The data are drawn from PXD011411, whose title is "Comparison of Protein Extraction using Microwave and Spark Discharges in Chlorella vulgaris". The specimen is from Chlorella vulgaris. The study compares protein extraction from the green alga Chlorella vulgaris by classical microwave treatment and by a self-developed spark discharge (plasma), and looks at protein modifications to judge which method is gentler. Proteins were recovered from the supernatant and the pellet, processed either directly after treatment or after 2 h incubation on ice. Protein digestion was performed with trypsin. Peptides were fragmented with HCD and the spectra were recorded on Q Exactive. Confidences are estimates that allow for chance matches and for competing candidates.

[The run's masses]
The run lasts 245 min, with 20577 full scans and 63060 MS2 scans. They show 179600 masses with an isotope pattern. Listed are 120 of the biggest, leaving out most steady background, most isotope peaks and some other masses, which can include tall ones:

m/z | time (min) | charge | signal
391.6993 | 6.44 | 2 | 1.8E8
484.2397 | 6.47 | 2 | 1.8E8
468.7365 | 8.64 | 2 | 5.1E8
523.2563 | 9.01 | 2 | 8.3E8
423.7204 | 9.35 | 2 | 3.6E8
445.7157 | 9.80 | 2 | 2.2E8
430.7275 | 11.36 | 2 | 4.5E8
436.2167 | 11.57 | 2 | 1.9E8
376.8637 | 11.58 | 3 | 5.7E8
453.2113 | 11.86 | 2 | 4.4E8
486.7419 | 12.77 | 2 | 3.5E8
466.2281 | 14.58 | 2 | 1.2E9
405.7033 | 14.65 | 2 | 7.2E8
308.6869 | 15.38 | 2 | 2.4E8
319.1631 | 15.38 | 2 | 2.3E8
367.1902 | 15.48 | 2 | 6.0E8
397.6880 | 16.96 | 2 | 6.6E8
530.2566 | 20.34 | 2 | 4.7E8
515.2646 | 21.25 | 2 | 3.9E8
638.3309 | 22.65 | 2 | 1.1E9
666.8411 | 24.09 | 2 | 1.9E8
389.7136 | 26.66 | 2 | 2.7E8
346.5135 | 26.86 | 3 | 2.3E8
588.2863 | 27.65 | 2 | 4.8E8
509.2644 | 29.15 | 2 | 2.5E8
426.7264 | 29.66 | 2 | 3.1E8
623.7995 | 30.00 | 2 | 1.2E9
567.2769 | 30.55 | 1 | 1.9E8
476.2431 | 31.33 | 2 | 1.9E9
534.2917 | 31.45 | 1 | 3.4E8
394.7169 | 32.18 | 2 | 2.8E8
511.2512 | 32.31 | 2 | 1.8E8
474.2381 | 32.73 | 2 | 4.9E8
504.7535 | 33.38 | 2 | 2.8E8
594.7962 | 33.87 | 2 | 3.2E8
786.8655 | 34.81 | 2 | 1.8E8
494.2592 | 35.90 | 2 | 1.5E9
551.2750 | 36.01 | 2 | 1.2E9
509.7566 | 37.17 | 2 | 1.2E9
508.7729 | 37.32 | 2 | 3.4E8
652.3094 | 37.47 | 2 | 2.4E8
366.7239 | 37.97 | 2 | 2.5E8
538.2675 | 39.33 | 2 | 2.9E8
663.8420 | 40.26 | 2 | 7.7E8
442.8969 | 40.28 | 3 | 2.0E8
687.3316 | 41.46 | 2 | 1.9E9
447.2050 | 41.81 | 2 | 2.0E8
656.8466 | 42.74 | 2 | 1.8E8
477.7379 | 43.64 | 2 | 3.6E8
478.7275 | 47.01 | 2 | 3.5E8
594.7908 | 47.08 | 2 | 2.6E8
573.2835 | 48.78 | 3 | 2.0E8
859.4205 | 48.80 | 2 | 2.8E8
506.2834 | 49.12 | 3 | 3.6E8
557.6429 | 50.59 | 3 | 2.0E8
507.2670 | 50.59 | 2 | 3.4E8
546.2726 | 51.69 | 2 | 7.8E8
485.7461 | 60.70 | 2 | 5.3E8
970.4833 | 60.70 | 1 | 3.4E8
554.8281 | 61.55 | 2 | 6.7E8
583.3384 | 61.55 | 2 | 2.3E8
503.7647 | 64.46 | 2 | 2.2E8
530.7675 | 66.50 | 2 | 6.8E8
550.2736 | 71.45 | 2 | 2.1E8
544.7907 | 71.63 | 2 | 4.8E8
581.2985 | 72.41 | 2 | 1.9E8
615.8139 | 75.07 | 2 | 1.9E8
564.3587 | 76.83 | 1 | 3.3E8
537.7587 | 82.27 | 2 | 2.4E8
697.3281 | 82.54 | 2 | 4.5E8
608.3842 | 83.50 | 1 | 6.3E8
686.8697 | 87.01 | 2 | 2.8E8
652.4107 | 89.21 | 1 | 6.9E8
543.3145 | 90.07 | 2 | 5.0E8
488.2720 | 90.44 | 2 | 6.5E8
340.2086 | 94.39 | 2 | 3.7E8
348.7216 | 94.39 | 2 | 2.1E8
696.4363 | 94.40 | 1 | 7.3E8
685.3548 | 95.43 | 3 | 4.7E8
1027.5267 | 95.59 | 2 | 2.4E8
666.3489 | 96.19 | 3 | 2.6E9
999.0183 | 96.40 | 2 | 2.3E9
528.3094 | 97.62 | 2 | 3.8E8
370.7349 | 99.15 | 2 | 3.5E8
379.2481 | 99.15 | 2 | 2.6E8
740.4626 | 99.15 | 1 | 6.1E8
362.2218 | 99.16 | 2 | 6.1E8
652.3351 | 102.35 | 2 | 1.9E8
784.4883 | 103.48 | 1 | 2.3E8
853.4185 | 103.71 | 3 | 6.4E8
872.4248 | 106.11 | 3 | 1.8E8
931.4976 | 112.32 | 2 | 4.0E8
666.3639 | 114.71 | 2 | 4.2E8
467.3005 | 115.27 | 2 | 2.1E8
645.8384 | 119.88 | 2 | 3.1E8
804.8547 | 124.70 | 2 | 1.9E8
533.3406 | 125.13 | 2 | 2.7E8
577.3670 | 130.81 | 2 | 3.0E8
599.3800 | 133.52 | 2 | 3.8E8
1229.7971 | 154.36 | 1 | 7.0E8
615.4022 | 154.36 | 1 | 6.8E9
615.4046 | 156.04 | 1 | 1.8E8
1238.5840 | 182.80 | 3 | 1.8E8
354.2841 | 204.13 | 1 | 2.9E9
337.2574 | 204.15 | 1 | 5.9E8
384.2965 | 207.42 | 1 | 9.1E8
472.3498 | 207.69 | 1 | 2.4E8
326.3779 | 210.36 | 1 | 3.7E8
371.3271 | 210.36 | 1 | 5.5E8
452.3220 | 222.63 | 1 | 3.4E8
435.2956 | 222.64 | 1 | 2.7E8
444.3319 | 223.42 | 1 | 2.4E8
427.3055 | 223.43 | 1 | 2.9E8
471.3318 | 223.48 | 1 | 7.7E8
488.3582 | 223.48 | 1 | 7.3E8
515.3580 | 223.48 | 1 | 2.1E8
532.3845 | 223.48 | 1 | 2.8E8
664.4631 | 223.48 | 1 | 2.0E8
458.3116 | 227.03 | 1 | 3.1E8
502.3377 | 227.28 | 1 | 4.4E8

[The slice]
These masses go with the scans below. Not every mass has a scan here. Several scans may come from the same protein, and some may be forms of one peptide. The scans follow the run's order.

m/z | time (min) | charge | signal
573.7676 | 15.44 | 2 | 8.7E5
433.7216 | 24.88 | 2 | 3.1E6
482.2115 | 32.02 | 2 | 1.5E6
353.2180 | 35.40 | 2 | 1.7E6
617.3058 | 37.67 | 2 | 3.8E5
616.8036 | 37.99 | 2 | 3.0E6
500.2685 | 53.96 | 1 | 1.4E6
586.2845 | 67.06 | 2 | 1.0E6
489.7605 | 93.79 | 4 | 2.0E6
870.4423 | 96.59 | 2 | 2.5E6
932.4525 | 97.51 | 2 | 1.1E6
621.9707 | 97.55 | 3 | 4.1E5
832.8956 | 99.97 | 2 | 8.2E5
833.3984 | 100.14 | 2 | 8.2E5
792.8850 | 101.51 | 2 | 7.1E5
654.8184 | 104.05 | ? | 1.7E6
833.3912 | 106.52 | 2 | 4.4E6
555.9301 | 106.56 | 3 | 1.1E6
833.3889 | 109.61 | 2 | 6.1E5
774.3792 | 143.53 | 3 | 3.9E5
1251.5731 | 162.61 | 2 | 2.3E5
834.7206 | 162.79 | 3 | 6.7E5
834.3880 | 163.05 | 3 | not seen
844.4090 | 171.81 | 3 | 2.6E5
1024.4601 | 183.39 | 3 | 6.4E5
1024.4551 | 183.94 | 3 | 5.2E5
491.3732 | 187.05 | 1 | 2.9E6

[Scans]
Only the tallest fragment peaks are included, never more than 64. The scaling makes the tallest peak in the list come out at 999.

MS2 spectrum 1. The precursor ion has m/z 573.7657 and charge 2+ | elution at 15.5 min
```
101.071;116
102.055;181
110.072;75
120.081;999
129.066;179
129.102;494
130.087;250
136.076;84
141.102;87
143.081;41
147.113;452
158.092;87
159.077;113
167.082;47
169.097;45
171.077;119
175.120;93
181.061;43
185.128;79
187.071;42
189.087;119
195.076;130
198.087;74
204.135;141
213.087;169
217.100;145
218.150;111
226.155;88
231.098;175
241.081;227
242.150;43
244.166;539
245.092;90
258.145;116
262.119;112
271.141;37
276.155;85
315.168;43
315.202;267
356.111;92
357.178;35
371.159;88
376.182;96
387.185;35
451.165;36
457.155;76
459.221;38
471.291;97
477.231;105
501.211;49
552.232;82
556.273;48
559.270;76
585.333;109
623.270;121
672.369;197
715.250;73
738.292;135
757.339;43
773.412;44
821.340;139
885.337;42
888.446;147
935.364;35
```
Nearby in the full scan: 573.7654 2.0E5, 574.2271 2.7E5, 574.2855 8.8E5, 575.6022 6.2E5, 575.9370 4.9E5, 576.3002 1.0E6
Assigned peaks:
- y(1)+, 147.11
- y(2)+, 244.17
- y(3)+, 315.20
- y(5)+, 471.29
- y(6)+, 585.33
- y(7)+, 672.37
- y(8)+, 773.41
- y(9)+, 888.45
- y(1)-H2O+, 129.10
- y(1)-NH3+, 130.09
- y(2)-H2O+, 226.16
- b(2)-H2O+, 241.08
- b(3)-H2O+, 356.11
- b(4)-H2O+, 457.16
- b(7)-H2O+, 715.25
- a(1)+, 102.06
- a(2)+, 231.10
- internal NGV, 271.14
Sequences that fit:
* EEDTSNGVAPK	99%
Probably mixed in: FNM[+15.9949]DAM[+15.9949]EEK [z=2] - b(2)+ 262.12, y(2)+ 276.16, y(4)+ 552.23, y(5)+ 623.27, y(6)+ 738.29, y(7)+ 885.34

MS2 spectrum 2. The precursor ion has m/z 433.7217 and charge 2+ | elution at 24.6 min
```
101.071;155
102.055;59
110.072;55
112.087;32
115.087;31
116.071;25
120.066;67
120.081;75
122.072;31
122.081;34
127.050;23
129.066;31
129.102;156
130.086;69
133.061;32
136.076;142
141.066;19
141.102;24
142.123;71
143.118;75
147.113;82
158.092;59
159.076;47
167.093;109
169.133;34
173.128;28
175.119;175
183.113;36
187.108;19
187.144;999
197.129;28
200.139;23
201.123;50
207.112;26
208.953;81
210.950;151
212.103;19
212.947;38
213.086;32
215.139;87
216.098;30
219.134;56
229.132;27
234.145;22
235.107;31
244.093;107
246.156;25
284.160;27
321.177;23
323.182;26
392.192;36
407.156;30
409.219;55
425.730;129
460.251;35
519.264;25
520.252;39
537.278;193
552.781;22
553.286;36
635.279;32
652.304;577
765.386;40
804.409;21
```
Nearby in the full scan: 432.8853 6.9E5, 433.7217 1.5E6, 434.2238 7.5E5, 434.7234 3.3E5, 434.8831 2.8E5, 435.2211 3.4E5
Assigned peaks:
- y(1)+, 175.12
- y(2)+, 246.16
- y(3)+, 409.22
- y(4)+, 537.28
- y(5)+, 652.30
- y(6)+, 765.39
- b(2)+, 215.14
- y(1)-NH3+, 158.09
- y(2)-NH3+, 229.13
- y(3)-NH3+, 392.19
- y(4)-H2O+, 519.26
- y(4)-NH3+, 520.25
- y(5)-NH3+, 635.28
- b(2)-H2O+, 197.13
- a(2)+, 187.14
- internal YA-CO, 207.11
- internal DQ-CO, 216.10
- internal YA, 235.11
- internal DQ, 244.09
- internal DQY, 407.16
- Imm-Q, 101.07
- Imm-R-NH3, 112.09
- Imm-Y, 136.08
Sequences that fit:
* TIDQYAR	99%

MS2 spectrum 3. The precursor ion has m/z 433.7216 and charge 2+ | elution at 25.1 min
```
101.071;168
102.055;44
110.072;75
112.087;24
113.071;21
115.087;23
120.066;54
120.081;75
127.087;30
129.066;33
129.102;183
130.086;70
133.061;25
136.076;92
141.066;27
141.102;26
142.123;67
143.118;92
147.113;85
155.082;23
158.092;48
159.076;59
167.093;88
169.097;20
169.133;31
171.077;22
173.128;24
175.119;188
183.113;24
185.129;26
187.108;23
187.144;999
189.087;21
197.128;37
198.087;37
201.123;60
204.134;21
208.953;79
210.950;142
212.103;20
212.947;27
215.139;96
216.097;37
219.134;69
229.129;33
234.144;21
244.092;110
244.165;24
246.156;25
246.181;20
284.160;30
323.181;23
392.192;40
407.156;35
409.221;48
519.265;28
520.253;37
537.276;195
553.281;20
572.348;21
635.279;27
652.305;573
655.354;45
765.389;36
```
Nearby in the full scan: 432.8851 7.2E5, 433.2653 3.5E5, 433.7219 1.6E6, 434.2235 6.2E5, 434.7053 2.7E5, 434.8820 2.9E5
Same precursor as scan 2. The peaks in common include scan 2's b(2)+, y(1)+, y(2)+, y(3)+, y(4)+, y(5)+ and y(6)+.
Assigned peaks:
- y(1)+, 175.12
- y(2)+, 246.16
- y(3)+, 409.22
- y(4)+, 537.28
- y(5)+, 652.31
- y(6)+, 765.39
- b(2)+, 215.14
- y(1)-NH3+, 158.09
- y(2)-NH3+, 229.13
- y(3)-NH3+, 392.19
- y(4)-H2O+, 519.27
- y(4)-NH3+, 520.25
- y(5)-NH3+, 635.28
- b(2)-H2O+, 197.13
- a(2)+, 187.14
- internal DQ-CO, 216.10
- internal DQ, 244.09
- internal DQY, 407.16
- Imm-Q, 101.07
- Imm-R-NH3, 112.09
- Imm-Y, 136.08
Sequences that fit:
* TIDQYAR	99%

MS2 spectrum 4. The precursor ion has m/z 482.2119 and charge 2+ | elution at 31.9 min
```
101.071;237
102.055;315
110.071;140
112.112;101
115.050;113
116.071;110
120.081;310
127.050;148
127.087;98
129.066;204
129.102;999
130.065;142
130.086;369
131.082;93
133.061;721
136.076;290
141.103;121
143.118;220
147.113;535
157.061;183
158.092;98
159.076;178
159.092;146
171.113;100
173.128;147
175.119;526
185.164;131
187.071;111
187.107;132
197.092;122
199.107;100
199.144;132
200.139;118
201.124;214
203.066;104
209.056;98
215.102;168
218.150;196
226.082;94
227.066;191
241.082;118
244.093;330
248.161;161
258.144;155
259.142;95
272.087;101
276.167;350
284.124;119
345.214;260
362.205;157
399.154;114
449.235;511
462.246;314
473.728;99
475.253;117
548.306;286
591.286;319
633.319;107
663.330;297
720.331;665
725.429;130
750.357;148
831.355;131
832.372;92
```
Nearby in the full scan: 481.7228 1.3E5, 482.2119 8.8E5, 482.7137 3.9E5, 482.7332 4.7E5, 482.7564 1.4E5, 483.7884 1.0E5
Assigned peaks:
- y(1)+, 175.12
- y(2)+, 276.17
- y(3)+, 462.25
- y(4)+, 591.29
- y(5)+, 720.33
- b(2)+, 244.09
- y(1)-NH3+, 158.09
- y(2)-NH3+, 259.14
- b(2)-H2O+, 226.08
- b(2)-NH3+, 227.07
- Imm-Q, 101.07
- Imm-E, 102.06
- Imm-W, 159.09
Sequences that fit:
* DQEEWTR	99%

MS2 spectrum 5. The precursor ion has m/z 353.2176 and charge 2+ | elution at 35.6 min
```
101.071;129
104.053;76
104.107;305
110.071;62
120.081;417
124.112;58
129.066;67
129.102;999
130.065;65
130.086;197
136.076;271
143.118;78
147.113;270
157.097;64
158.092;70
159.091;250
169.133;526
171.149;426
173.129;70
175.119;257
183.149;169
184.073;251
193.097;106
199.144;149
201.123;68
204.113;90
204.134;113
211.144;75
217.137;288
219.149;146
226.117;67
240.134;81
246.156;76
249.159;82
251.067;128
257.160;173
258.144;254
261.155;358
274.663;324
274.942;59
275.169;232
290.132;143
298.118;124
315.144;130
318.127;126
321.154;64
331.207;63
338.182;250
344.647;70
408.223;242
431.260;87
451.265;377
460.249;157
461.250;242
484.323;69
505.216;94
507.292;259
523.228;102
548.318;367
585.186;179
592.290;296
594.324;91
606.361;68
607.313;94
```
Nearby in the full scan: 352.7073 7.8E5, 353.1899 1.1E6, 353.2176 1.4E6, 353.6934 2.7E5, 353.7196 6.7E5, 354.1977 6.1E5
Assigned peaks:
- y(1)+, 147.11
- y(2)+, 204.13
- y(3)+, 261.16
- y(4)+, 408.22
- y(5)+, 507.29
- y(6)+, 606.36
- b(2)+, 199.14
- y(1)-H2O+, 129.10
- y(1)-NH3+, 130.09
- a(2)+, 171.15
- Imm-F, 120.08
Sequences that fit:
* VVVFGGK	95%

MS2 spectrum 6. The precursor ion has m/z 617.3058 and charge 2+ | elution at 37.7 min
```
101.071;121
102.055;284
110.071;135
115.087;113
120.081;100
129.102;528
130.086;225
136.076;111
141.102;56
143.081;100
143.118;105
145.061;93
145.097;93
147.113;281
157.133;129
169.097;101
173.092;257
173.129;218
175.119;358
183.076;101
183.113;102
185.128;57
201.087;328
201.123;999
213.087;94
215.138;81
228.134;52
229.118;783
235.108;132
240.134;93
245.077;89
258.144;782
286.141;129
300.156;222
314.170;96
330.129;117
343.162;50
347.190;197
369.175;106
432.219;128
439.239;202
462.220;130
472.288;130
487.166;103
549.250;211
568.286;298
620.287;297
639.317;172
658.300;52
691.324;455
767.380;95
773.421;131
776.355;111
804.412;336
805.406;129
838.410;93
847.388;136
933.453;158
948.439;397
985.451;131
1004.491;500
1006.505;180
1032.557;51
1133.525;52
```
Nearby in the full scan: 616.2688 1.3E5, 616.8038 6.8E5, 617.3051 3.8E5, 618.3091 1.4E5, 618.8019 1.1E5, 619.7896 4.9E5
Assigned peaks:
- y(1)+, 147.11
- y(3)+, 347.19
- y(4)+, 462.22
- y(5)+, 549.25
- y(6)+, 620.29
- y(7)+, 691.32
- y(8)+, 804.41
- y(9)+, 933.45
- y(10)+, 1004.49
- y(11)+, 1133.53
- b(2)+, 229.12
- b(3)+, 300.16
- y(1)-H2O+, 129.10
- y(1)-NH3+, 130.09
- y(2)-H2O+, 258.14
- a(2)+, 201.12
- internal AA-CO, 115.09
- internal AA, 143.08
- internal LA-CO, 157.13
- internal EA-CO, 173.09
- internal EA-H2O, 183.08
- internal LA, 185.13
- internal EA, 201.09
- internal AEL, 314.17
- internal EAE, 330.13
- Imm-E, 102.06
Sequences that fit:
* VEAELAASDAEK picked at isotope +1	99%

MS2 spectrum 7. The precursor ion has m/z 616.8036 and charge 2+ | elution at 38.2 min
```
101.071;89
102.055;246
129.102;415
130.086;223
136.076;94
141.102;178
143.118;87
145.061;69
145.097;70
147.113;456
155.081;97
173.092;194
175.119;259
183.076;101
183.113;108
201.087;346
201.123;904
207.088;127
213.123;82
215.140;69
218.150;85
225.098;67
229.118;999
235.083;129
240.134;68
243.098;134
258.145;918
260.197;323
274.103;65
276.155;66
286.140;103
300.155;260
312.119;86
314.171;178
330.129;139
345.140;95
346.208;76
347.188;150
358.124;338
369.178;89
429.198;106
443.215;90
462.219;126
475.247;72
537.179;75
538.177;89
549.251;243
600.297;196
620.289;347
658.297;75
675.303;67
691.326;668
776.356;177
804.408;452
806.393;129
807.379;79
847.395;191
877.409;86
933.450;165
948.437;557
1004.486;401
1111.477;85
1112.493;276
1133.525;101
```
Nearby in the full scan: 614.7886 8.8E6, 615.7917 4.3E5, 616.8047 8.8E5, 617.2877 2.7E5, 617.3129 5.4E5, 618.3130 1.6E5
Assigned peaks:
- y(1)+, 147.11
- y(2)+, 276.16
- y(4)+, 462.22
- y(5)+, 549.25
- y(6)+, 620.29
- y(7)+, 691.33
- y(8)+, 804.41
- y(9)+, 933.45
- y(10)+, 1004.49
- y(11)+, 1133.53
- b(2)+, 229.12
- b(3)+, 300.16
- b(4)+, 429.20
- y(1)-H2O+, 129.10
- y(1)-NH3+, 130.09
- y(2)-H2O+, 258.15
- a(2)+, 201.12
- internal EA-CO, 173.09
- internal EA-H2O, 183.08
- internal EA, 201.09
- internal ASD, 274.10
- internal EAE-H2O, 312.12
- internal AEL, 314.17
- internal EAE, 330.13
- internal AASD, 345.14
- internal EAEL, 443.22
- Imm-E, 102.06
Sequences that fit:
* VEAELAASDAEK	99%

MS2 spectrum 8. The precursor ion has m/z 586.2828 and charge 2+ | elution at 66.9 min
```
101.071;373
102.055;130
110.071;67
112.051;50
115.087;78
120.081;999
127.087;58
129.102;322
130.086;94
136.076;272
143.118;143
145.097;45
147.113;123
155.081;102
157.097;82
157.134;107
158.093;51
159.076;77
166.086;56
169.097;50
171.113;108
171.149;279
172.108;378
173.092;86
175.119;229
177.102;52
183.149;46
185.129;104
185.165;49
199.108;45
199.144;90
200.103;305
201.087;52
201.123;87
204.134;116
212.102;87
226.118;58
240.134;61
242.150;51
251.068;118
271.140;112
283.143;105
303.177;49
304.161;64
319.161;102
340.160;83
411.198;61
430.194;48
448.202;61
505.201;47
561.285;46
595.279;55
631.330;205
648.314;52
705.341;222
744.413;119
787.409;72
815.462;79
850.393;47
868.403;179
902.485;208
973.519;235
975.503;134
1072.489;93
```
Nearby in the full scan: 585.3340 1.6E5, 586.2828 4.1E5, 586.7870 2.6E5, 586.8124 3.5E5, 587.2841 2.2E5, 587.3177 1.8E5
Assigned peaks:
- y(1)+, 147.11
- y(2)+, 204.13
- y(3)+, 319.16
- y(4)+, 448.20
- y(5)+, 561.29
- y(6)+, 648.31
- y(7)+, 705.34
- y(8)+, 868.40
- y(10)+, 1072.49
- b(2)+, 157.10
- b(3)+, 304.16
- y(1)-NH3+, 130.09
- y(4)-H2O+, 430.19
- y(8)-H2O+, 850.39
- a(2)+, 129.10
- Imm-E, 102.06
- Imm-F, 120.08
- Imm-Y, 136.08
Sequences that fit:
* VGFYGSLEDGK	99%

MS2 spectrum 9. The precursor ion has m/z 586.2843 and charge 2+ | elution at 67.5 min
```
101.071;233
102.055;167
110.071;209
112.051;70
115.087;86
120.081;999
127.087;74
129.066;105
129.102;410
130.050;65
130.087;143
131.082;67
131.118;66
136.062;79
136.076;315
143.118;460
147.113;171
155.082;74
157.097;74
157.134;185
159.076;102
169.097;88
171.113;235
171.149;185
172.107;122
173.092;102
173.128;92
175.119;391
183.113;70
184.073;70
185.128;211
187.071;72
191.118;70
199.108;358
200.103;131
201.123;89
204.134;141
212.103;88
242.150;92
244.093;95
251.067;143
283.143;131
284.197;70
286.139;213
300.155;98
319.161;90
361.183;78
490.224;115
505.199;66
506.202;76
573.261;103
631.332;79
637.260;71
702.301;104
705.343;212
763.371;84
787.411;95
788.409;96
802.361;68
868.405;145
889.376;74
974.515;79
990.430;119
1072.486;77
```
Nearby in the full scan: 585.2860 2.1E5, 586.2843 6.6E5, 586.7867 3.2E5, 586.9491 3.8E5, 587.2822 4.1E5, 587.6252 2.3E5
Same precursor as scan 8. Recurring here: scan 8's b(2)+, y(1)+, y(2)+, y(3)+, y(7)+, y(8)+ and y(10)+.
Assigned peaks:
- y(1)+, 147.11
- y(2)+, 204.13
- y(3)+, 319.16
- y(7)+, 705.34
- y(8)+, 868.41
- y(10)+, 1072.49
- b(2)+, 157.10
- y(1)-NH3+, 130.09
- a(2)+, 129.10
- Imm-E, 102.06
- Imm-F, 120.08
- Imm-Y, 136.08
Sequences that fit:
* VGFYGSLEDGK	99%

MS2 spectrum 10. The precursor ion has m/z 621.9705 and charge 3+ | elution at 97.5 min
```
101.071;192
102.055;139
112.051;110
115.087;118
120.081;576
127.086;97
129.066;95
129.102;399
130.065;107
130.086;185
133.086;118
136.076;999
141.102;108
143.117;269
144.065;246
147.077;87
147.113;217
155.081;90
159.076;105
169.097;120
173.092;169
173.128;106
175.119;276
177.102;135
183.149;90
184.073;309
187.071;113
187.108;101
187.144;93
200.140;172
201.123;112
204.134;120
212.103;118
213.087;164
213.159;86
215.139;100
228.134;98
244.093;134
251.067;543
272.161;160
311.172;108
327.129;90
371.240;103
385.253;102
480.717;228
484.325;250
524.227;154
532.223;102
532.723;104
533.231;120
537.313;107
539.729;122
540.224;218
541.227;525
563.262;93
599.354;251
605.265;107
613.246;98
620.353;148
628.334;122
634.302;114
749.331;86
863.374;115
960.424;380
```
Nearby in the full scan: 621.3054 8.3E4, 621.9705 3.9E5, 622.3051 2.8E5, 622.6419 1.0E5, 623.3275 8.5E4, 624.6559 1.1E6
Assigned peaks:
- y(1)+, 147.11
- y(2)+, 204.13
- y(5)+, 563.26
- y(6)+, 634.30
- y(7)+, 749.33
- y(8)+, 863.37
- y(9)+, 960.42
- y(9)++, 480.72
- b(2)+, 187.07
- b(3)+, 244.09
- b(7)+, 628.33
- y(1)-H2O+, 129.10
- y(1)-NH3+, 130.09
- y(2)-NH3+, 187.11
- a(2)+, 159.08
- internal GIT, 272.16
- internal PND, 327.13
- Imm-E, 102.06
- Imm-Y, 136.08
Sequences that fit:
* ADGITAVLYPNDATEEGK	99%

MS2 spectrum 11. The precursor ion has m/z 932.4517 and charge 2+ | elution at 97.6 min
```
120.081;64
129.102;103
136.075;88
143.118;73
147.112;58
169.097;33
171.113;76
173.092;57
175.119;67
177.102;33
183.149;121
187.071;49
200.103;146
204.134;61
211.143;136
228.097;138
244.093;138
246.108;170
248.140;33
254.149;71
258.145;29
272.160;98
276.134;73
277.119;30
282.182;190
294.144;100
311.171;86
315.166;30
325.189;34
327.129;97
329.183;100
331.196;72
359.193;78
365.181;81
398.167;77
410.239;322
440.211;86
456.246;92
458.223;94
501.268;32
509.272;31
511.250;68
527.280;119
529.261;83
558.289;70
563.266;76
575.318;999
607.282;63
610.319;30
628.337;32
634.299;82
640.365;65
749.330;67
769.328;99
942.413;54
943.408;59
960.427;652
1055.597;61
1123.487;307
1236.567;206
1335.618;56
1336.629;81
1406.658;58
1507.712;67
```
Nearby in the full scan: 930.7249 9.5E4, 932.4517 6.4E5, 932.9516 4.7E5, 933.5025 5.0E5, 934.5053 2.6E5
Same neutral mass as scan 10, at another charge and at about the same time. Recurring here: that scan's b(2)+, b(3)+, y(1)+, y(2)+, y(5)+, y(6)+, y(7)+ and y(9)+.
Assigned peaks:
- y(1)+, 147.11
- y(2)+, 204.13
- y(5)+, 563.27
- y(6)+, 634.30
- y(7)+, 749.33
- y(9)+, 960.43
- y(10)+, 1123.49
- y(11)+, 1236.57
- y(14)+, 1507.71
- b(2)+, 187.07
- b(3)+, 244.09
- b(5)+, 458.22
- b(6)+, 529.26
- y(1)-H2O+, 129.10
- y(3)-H2O+, 315.17
- y(9)-H2O+, 942.41
- y(9)-NH3+, 943.41
- b(5)-H2O+, 440.21
- b(6)-H2O+, 511.25
- b(7)-H2O+, 610.32
- a(6)+, 501.27
- internal GIT-H2O, 254.15
- internal GIT, 272.16
- internal PND, 327.13
- internal PNDA, 398.17
- Imm-Y, 136.08
Sequences that fit:
* ADGITAVLYPNDATEEGK	99%

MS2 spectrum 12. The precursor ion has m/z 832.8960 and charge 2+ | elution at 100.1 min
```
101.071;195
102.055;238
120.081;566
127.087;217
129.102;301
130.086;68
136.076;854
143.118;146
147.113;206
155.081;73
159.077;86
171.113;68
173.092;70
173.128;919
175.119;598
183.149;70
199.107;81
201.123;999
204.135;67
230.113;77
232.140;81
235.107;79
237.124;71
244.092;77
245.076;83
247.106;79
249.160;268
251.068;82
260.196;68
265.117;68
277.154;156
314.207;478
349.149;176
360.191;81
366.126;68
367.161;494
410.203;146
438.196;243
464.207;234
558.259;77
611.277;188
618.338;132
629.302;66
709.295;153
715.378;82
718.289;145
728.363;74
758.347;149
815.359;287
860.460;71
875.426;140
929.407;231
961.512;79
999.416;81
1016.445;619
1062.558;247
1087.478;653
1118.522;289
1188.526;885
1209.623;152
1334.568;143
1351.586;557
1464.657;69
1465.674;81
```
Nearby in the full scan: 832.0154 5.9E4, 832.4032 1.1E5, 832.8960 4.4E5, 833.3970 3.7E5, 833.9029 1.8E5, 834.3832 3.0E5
Assigned peaks:
- y(1)+, 175.12
- y(4)+, 464.21
- y(5)+, 611.28
- y(6)+, 758.35
- y(7)+, 815.36
- y(8)+, 929.41
- y(9)+, 1016.45
- y(10)+, 1087.48
- y(11)+, 1188.53
- y(12)+, 1351.59
- y(13)+, 1464.66
- b(2)+, 201.12
- b(3)+, 314.21
- y(9)-NH3+, 999.42
- y(12)-NH3+, 1334.57
- a(2)+, 173.13
- internal TA-H2O, 155.08
- internal AS, 159.08
- internal TA, 173.09
- internal FS, 235.11
- internal YT-CO, 237.12
- internal YT-H2O, 247.11
- internal IY-CO, 249.16
- internal YT, 265.12
- internal IY, 277.15
- Imm-F, 120.08
- Imm-Y, 136.08
Sequences that fit:
* SIIYTASNGFFSSDR	99%

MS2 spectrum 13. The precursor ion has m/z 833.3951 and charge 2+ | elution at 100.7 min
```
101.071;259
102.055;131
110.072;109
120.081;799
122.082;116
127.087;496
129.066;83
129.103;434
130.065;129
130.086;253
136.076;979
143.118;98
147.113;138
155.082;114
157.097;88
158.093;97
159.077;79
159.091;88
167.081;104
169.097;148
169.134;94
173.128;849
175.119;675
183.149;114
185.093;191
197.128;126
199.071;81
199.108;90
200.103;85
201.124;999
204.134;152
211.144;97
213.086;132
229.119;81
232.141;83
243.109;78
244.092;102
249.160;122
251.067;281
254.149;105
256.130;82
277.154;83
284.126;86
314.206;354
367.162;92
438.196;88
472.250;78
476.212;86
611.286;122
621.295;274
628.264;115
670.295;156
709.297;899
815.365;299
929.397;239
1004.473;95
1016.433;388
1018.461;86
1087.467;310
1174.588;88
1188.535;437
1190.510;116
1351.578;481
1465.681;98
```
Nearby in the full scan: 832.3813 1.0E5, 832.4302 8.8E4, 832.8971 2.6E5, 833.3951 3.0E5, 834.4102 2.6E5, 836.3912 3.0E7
Assigned peaks:
- y(1)+, 175.12
- y(5)+, 611.29
- y(7)+, 815.37
- y(8)+, 929.40
- y(9)+, 1016.43
- y(10)+, 1087.47
- y(11)+, 1188.54
- y(12)+, 1351.58
- b(2)+, 201.12
- b(3)+, 314.21
- y(1)-NH3+, 158.09
- a(2)+, 173.13
- internal AS, 159.08
- internal IY-CO, 249.16
- internal IY, 277.15
- Imm-F, 120.08
- Imm-Y, 136.08
Sequences that fit:
* SIIYTASNGFFSSDR picked at isotope +1	90%

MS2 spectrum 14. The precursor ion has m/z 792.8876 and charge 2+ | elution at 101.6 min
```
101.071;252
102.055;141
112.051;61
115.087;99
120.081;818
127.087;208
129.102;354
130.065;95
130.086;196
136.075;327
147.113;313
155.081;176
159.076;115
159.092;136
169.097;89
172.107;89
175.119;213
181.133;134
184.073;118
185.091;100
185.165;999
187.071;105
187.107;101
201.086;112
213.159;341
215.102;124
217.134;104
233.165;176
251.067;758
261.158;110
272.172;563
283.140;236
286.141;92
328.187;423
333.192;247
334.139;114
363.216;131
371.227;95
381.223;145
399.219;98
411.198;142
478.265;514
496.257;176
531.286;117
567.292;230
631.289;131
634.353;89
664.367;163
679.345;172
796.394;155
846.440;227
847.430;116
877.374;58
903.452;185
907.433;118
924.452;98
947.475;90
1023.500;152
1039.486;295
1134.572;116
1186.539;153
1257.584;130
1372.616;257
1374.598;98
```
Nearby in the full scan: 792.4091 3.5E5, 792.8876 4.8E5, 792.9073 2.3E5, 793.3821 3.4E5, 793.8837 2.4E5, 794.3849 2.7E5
Assigned peaks:
- y(1)+, 147.11
- y(2)+, 333.19
- y(3)+, 496.26
- y(4)+, 567.29
- y(6)+, 796.39
- y(7)+, 924.45
- y(8)+, 1039.49
- y(9)+, 1186.54
- y(10)+, 1257.58
- y(11)+, 1372.62
- b(2)+, 213.16
- b(3)+, 328.19
- b(4)+, 399.22
- y(1)-H2O+, 129.10
- y(1)-NH3+, 130.09
- y(7)-NH3+, 907.43
- a(2)+, 185.17
- a(4)+, 371.23
- internal DA-CO, 159.08
- internal DA, 187.07
- internal VD-CO, 187.11
- internal VD, 215.10
- internal VDA, 286.14
- internal DAF, 334.14
- Imm-Q, 101.07
- Imm-F, 120.08
- Imm-Y, 136.08
- Imm-W, 159.09
Sequences that fit:
* LVDAFDQTQAYWK	99%

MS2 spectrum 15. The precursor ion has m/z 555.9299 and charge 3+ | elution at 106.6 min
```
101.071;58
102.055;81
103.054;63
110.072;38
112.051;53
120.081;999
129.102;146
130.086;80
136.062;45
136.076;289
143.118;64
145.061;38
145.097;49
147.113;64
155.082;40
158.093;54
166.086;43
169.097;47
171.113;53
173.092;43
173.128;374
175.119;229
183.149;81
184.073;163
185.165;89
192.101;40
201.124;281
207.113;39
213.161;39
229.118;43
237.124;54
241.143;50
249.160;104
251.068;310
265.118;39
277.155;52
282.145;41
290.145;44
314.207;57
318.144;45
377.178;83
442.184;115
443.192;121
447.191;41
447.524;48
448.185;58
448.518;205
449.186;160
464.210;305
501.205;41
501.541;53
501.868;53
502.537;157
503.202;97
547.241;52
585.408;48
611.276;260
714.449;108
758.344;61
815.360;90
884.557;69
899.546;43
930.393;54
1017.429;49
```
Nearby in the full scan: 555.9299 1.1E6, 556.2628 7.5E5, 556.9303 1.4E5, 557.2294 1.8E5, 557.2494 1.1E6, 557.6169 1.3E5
Against scan 12, this peptide measures about 0.99 Da heavier. Shared peaks include scan 12's b(2)+, b(3)+, y(1)+, y(4)+, y(5)+, y(6)+ and y(7)+. Shifted by that mass: that scan's y(8)+ to 930.39, y(9)+ to 1017.43.
Assigned peaks:
- y(1)+, 175.12
- y(2)+, 290.15
- y(3)+, 377.18
- y(4)+, 464.21
- y(5)+, 611.28
- y(6)+, 758.34
- y(7)+, 815.36
- y(8)+, 930.39
- y(9)+, 1017.43
- b(2)+, 201.12
- b(3)+, 314.21
- y(1)-NH3+, 158.09
- a(2)+, 173.13
- internal TA-CO, 145.10
- internal TA-H2O, 155.08
- internal TA, 173.09
- internal YT-CO, 237.12
- internal IY-CO, 249.16
- internal YT, 265.12
- internal IY, 277.16
- Imm-F, 120.08
- Imm-Y, 136.08
Sequences that fit:
* SIIYTASN[+0.9840]GFFSSDR	99%

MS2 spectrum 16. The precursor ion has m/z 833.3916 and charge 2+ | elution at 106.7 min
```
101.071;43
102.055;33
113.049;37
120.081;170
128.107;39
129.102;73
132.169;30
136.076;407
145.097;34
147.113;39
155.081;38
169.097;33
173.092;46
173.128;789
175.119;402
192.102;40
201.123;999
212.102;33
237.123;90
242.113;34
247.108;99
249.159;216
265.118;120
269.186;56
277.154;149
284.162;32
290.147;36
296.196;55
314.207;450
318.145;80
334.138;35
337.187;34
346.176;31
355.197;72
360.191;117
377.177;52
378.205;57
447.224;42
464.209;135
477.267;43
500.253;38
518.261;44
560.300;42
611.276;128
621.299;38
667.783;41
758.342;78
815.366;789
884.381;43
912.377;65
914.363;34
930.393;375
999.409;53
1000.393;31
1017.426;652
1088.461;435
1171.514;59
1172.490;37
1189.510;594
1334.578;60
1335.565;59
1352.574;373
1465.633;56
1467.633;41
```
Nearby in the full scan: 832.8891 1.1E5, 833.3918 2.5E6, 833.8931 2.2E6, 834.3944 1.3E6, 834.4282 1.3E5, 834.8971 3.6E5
The same neutral mass as scan 15, at another charge and at about the same time. Recurring here: that scan's y(2)+, y(3)+, y(4)+, y(5)+, y(6)+, y(7)+, y(8)+ and y(9)+.
Assigned peaks:
- y(1)+, 175.12
- y(2)+, 290.15
- y(3)+, 377.18
- y(4)+, 464.21
- y(5)+, 611.28
- y(6)+, 758.34
- y(7)+, 815.37
- y(8)+, 930.39
- y(9)+, 1017.43
- y(10)+, 1088.46
- y(11)+, 1189.51
- y(12)+, 1352.57
- b(2)+, 201.12
- b(3)+, 314.21
- b(4)+, 477.27
- y(8)-H2O+, 912.38
- y(9)-H2O+, 999.41
- y(9)-NH3+, 1000.39
- y(11)-NH3+, 1172.49
- y(12)-H2O++, 667.78
- b(3)-H2O+, 296.20
- a(2)+, 173.13
- internal TA-CO, 145.10
- internal TA-H2O, 155.08
- internal TA, 173.09
- internal YT-CO, 237.12
- internal YT-H2O, 247.11
- internal IY-CO, 249.16
- internal YT, 265.12
- internal IY, 277.15
- Imm-F, 120.08
- Imm-Y, 136.08
Sequences that fit:
* SIIYTASN[+0.9840]GFFSSDR	99%

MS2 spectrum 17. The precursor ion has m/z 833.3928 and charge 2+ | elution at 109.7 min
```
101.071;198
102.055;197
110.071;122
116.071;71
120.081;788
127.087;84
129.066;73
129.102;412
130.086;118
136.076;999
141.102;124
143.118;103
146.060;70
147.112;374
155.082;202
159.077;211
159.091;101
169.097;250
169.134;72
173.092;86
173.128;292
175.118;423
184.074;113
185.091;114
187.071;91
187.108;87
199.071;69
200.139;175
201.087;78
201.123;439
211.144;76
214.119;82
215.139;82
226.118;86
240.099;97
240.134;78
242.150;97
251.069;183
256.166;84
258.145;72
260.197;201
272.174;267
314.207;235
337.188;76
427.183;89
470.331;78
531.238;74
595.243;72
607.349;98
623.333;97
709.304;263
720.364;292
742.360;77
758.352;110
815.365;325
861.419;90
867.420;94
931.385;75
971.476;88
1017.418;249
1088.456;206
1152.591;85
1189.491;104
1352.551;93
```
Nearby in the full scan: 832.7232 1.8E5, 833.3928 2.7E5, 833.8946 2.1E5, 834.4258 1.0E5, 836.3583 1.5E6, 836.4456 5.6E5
The same precursor as scan 16, but 3 min later. Recurring here: that scan's b(3)+, y(1)+, y(6)+, y(7)+, y(9)+, y(10)+, y(11)+ and y(12)+.
Assigned peaks:
- y(1)+, 175.12
- y(6)+, 758.35
- y(7)+, 815.37
- y(9)+, 1017.42
- y(10)+, 1088.46
- y(11)+, 1189.49
- y(12)+, 1352.55
- b(2)+, 201.12
- b(3)+, 314.21
- a(2)+, 173.13
- Imm-F, 120.08
- Imm-Y, 136.08
Sequences that fit:
* SIIYTASN[+0.9840]GFFSSDR	98%

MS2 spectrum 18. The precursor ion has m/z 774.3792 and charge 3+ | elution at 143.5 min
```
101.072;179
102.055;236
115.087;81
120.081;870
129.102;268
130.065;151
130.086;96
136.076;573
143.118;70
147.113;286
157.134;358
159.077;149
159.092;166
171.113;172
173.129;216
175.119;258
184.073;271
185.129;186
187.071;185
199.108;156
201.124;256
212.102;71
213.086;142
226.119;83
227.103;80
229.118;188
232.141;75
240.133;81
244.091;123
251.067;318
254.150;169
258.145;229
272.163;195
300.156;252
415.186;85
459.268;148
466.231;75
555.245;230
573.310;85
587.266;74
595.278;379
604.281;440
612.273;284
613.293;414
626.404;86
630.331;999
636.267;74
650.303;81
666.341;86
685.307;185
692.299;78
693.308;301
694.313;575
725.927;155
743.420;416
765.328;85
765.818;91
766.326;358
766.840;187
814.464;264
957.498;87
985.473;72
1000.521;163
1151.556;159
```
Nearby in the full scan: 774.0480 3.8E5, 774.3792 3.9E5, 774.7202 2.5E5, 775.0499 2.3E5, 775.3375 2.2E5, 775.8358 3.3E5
Assigned peaks:
- y(1)+, 175.12
- y(2)+, 232.14
- y(5)+, 459.27
- y(6)+, 573.31
- y(7)+, 630.33
- y(8)+, 743.42
- y(9)+, 814.46
- y(11)+, 1000.52
- y(20)++, 957.50
- internal GAD, 244.09
- internal TVA-H2O, 254.15
- internal TVA, 272.16
- internal ADL, 300.16
- internal GELD, 415.19
- Imm-E, 102.06
- Imm-Y, 136.08
Sequences that fit:
* YGADLETVATGELDAALGNGGLGR picked at isotope +1	90%

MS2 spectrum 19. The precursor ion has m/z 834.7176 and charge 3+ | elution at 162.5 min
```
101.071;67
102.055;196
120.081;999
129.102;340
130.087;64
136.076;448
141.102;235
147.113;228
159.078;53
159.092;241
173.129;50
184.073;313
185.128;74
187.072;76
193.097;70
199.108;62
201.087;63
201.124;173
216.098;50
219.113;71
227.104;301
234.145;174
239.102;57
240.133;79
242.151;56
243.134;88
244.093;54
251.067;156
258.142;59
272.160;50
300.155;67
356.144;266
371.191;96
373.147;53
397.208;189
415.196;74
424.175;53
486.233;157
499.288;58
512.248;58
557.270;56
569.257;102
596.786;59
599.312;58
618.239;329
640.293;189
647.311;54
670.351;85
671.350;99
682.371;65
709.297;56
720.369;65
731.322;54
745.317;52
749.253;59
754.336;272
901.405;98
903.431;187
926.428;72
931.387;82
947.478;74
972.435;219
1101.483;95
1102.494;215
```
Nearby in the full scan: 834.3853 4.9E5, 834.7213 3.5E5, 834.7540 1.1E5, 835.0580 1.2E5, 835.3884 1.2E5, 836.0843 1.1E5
Assigned peaks:
- y(1)+, 147.11
- y(2)+, 234.15
- y(3)+, 397.21
- y(3)++, 199.11
- y(5)+, 569.26
- y(6)+, 640.29
- y(7)+, 754.34
- y(8)+, 901.41
- y(9)+, 972.44
- y(10)+, 1101.48
- b(3)+, 415.20
- b(4)+, 486.23
- b(5)+, 599.31
- b(6)+, 670.35
- y(1)-H2O+, 129.10
- y(1)-NH3+, 130.09
- internal DA-CO, 159.08
- internal AL, 185.13
- internal DA, 187.07
- internal EA, 201.09
- internal AF, 219.11
- internal PE, 227.10
- internal LE, 243.13
- internal AGD, 244.09
- internal DAL, 300.16
- internal PEE, 356.14
- internal DALA, 371.19
- internal WDA, 373.15
- internal PEEFD, 618.24
- internal PEEFDL, 731.32
- Imm-E, 102.06
- Imm-F, 120.08
- Imm-Y, 136.08
- Imm-W, 159.09
- b(6)+ isotope, 671.35
- y(10)+ isotope, 1102.49
Sequences that fit:
* LWDALAPEEFDLEAFNAGDYSK picked at isotope +1	90%

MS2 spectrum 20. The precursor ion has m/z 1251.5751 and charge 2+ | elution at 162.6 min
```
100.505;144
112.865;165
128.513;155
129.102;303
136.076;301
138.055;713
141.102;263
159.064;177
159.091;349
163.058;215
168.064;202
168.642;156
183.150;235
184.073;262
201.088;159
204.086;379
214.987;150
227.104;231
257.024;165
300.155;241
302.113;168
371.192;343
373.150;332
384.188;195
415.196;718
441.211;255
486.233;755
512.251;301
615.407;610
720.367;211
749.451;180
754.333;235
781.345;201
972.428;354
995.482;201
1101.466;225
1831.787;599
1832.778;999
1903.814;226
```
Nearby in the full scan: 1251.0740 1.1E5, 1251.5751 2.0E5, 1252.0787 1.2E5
Assigned peaks:
- y(7)+, 754.33
- y(9)+, 972.43
- y(10)+, 1101.47
- y(16)+, 1831.79
- b(3)+, 415.20
- b(4)+, 486.23
- y(1)-H2O+, 129.10
- internal DAL, 300.16
- internal DALA, 371.19
- internal WDA, 373.15
- Imm-Y, 136.08
- Imm-W, 159.09
- y(16)+ isotope, 1832.78
Sequences that fit:
* LWDALAPEEFDLEAFNAGDYSK picked at isotope +1	90%

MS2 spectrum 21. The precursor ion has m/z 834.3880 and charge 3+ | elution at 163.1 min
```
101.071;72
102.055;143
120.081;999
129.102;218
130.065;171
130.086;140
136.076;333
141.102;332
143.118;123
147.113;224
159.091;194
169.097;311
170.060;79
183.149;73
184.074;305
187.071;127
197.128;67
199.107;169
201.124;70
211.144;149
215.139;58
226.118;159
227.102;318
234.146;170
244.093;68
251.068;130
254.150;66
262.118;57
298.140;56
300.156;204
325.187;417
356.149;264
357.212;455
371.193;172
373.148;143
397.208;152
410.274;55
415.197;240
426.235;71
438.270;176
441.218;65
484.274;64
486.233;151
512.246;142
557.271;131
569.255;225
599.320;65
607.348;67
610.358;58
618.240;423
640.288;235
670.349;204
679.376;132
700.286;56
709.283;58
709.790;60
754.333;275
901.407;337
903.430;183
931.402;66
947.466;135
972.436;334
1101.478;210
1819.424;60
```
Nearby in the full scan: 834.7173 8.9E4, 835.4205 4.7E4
Assigned peaks:
- y(1)+, 147.11
- y(2)+, 234.15
- y(3)+, 397.21
- y(3)++, 199.11
- y(5)+, 569.26
- y(6)+, 640.29
- y(7)+, 754.33
- y(8)+, 901.41
- y(9)+, 972.44
- y(10)+, 1101.48
- b(3)+, 415.20
- b(4)+, 486.23
- b(5)+, 599.32
- b(6)+, 670.35
- y(1)-H2O+, 129.10
- y(1)-NH3+, 130.09
- internal AP-CO, 141.10
- internal AP, 169.10
- internal DA, 187.07
- internal PE, 227.10
- internal AGD, 244.09
- internal FN, 262.12
- internal APE, 298.14
- internal DAL, 300.16
- internal DALA, 371.19
- internal WDA, 373.15
- internal PEEFD, 618.24
- Imm-E, 102.06
- Imm-F, 120.08
- Imm-Y, 136.08
- Imm-W, 159.09
Sequences that fit:
* LWDALAPEEFDLEAFNAGDYSK	99%

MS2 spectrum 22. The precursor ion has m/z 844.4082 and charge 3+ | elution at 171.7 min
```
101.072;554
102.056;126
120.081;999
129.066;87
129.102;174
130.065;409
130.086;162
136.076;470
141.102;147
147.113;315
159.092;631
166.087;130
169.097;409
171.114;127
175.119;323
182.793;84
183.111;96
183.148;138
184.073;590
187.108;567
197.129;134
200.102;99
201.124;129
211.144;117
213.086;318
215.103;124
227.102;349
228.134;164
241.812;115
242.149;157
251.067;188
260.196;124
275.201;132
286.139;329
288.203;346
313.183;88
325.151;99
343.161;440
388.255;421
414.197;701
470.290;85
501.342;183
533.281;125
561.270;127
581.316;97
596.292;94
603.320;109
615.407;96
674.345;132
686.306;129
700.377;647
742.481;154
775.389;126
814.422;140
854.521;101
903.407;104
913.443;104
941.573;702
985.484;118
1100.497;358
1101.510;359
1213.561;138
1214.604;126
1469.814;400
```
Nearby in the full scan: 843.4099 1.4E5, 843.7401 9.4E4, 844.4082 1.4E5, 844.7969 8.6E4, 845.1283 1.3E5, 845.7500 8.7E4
Assigned peaks:
- y(1)+, 175.12
- y(2)+, 288.20
- y(4)+, 603.32
- y(5)+, 700.38
- y(6)+, 814.42
- y(8)+, 985.48
- b(3)+, 286.14
- b(4)+, 414.20
- internal LDN, 343.16
- Imm-Q, 101.07
- Imm-E, 102.06
- Imm-Y, 136.08
- Imm-W, 159.09
Sequences that fit:
* DGLQVELPDYWLDNGNPWEIR picked at isotope +2	90%

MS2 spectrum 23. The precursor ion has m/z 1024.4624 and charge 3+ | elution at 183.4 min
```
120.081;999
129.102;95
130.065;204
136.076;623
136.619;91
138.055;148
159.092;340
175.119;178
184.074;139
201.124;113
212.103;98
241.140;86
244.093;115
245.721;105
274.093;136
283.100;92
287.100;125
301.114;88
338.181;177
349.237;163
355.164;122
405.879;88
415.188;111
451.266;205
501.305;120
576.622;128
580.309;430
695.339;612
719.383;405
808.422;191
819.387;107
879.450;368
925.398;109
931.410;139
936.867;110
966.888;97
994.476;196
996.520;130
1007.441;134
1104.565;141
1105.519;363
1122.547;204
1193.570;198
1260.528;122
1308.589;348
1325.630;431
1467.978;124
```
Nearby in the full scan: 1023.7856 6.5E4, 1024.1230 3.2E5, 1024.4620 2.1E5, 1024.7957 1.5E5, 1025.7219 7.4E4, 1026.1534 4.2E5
Assigned peaks:
- y(1)+, 175.12
- y(2)+, 338.18
- y(3)+, 451.27
- y(4)+, 580.31
- y(5)+, 695.34
- y(6)+, 808.42
- y(7)+, 879.45
- y(8)+, 994.48
- y(9)+, 1122.55
- y(10)+, 1193.57
- y(11)+, 1308.59
- b(3)+, 287.10
- y(9)-NH3+, 1105.52
- internal QD, 244.09
- internal AND, 301.11
- Imm-F, 120.08
- Imm-Y, 136.08
- Imm-W, 159.09
Sequences that fit:
* GNDWFLLANDFASYM[+15.9949]DAQDAIDELYR picked at isotope +2	70%
* GNDW[+15.9949]FLLANDFASYMDAQDAIDELYR picked at isotope +2	15%
Localization is not certain.

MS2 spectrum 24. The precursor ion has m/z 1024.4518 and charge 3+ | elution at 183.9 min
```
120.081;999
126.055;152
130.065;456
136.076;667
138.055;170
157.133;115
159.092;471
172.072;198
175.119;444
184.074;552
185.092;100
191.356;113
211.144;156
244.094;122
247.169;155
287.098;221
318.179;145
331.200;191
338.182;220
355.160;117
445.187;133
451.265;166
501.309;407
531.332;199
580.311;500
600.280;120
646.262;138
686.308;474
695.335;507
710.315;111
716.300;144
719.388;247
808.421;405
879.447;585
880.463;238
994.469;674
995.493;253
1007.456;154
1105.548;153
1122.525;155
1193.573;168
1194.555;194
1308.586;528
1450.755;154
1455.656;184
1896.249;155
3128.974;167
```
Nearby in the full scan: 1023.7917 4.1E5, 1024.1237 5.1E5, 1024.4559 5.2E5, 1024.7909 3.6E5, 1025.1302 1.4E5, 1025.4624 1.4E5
Assigned peaks:
- y(1)+, 175.12
- y(2)+, 338.18
- y(3)+, 451.27
- y(4)+, 580.31
- y(5)+, 695.34
- y(6)+, 808.42
- y(7)+, 879.45
- y(8)+, 994.47
- y(9)+, 1122.53
- y(10)+, 1193.57
- y(11)+, 1308.59
- y(12)+, 1455.66
- b(2)+, 172.07
- b(3)+, 287.10
- b(6)-NH3+, 716.30
- internal QD, 244.09
- Imm-F, 120.08
- Imm-Y, 136.08
- Imm-W, 159.09
Sequences that fit:
* GNDWFLLAN[+0.9840]DFASYM[+15.9949]DAQDAIDELYR picked at isotope +1	85%
* GNDWFLLANDFASYM[+15.9949]DAQDAIDELYR picked at isotope +2	5%
The extra dalton could be deamidation or an isotope peak.

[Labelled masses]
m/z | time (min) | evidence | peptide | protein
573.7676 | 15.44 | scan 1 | EEDTSNGVAPK | Alpha-1,4 glucan phosphorylase (A0A9D4YXN2)
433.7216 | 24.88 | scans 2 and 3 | TIDQYAR | Alpha-1,4 glucan phosphorylase (A0A9D4YXN2)
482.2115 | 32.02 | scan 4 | DQEEWTR | Alpha-1,4 glucan phosphorylase (A0A9D4YXN2)
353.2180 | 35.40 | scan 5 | VVVFGGK | Alpha-1,4 glucan phosphorylase (A0A9D4YXN2)
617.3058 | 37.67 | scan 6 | VEAELAASDAEK picked at isotope +1 | Alpha-1,4 glucan phosphorylase (A0A9D4YXN2)
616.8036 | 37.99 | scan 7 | VEAELAASDAEK | Alpha-1,4 glucan phosphorylase (A0A9D4YXN2)
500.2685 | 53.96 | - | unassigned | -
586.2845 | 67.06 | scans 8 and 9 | VGFYGSLEDGK | Alpha-1,4 glucan phosphorylase (A0A9D4YXN2)
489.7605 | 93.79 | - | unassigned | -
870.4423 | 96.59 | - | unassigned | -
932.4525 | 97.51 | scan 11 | ADGITAVLYPNDATEEGK | Alpha-1,4 glucan phosphorylase (A0A9D4YXN2)
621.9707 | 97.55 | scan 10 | ADGITAVLYPNDATEEGK | Alpha-1,4 glucan phosphorylase (A0A9D4YXN2)
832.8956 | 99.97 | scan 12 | SIIYTASNGFFSSDR | Alpha-1,4 glucan phosphorylase (A0A9D4YXN2)
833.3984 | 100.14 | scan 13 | SIIYTASNGFFSSDR picked at isotope +1 | Alpha-1,4 glucan phosphorylase (A0A9D4YXN2)
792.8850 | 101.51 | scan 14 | LVDAFDQTQAYWK | Alpha-1,4 glucan phosphorylase (A0A9D4YXN2)
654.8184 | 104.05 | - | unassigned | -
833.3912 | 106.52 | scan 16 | SIIYTASN[+0.9840]GFFSSDR | Alpha-1,4 glucan phosphorylase (A0A9D4YXN2)
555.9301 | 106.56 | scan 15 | SIIYTASN[+0.9840]GFFSSDR | Alpha-1,4 glucan phosphorylase (A0A9D4YXN2)
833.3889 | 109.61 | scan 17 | SIIYTASN[+0.9840]GFFSSDR | Alpha-1,4 glucan phosphorylase (A0A9D4YXN2)
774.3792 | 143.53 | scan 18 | YGADLETVATGELDAALGNGGLGR picked at isotope +1 | Alpha-1,4 glucan phosphorylase (A0A9D4YXN2)
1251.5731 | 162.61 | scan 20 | LWDALAPEEFDLEAFNAGDYSK picked at isotope +1 | Alpha-1,4 glucan phosphorylase (A0A9D4YXN2)
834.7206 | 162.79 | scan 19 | LWDALAPEEFDLEAFNAGDYSK picked at isotope +1 | Alpha-1,4 glucan phosphorylase (A0A9D4YXN2)
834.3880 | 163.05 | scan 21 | LWDALAPEEFDLEAFNAGDYSK | Alpha-1,4 glucan phosphorylase (A0A9D4YXN2)
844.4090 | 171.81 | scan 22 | DGLQVELPDYWLDNGNPWEIR picked at isotope +2 | Alpha-1,4 glucan phosphorylase (A0A9D4YXN2)
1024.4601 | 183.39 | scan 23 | GNDWFLLANDFASYM[+15.9949]DAQDAIDELYR picked at isotope +2 (site uncertain) | Alpha-1,4 glucan phosphorylase (A0A9D4YXN2)
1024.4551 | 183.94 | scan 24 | GNDWFLLAN[+0.9840]DFASYM[+15.9949]DAQDAIDELYR picked at isotope +1 | Alpha-1,4 glucan phosphorylase (A0A9D4YXN2)
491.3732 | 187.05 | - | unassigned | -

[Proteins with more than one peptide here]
- Scans 1, 2, 3, 4, 5, 6, 7, 8, 9, 10, 11, 12, 13, 14, 15, 16, 17, 18, 19, 20, 21, 22, 23 and 24: 13 peptides of Alpha-1,4 glucan phosphorylase (D9Q98_003955, A0A9D4YXN2). These scans cover residues 43-53, 92-104, 144-167, 201-221, 229-239, 268-289, 297-314, 439-450, 689-695, 853-885 and 887-908 of its 919 residues.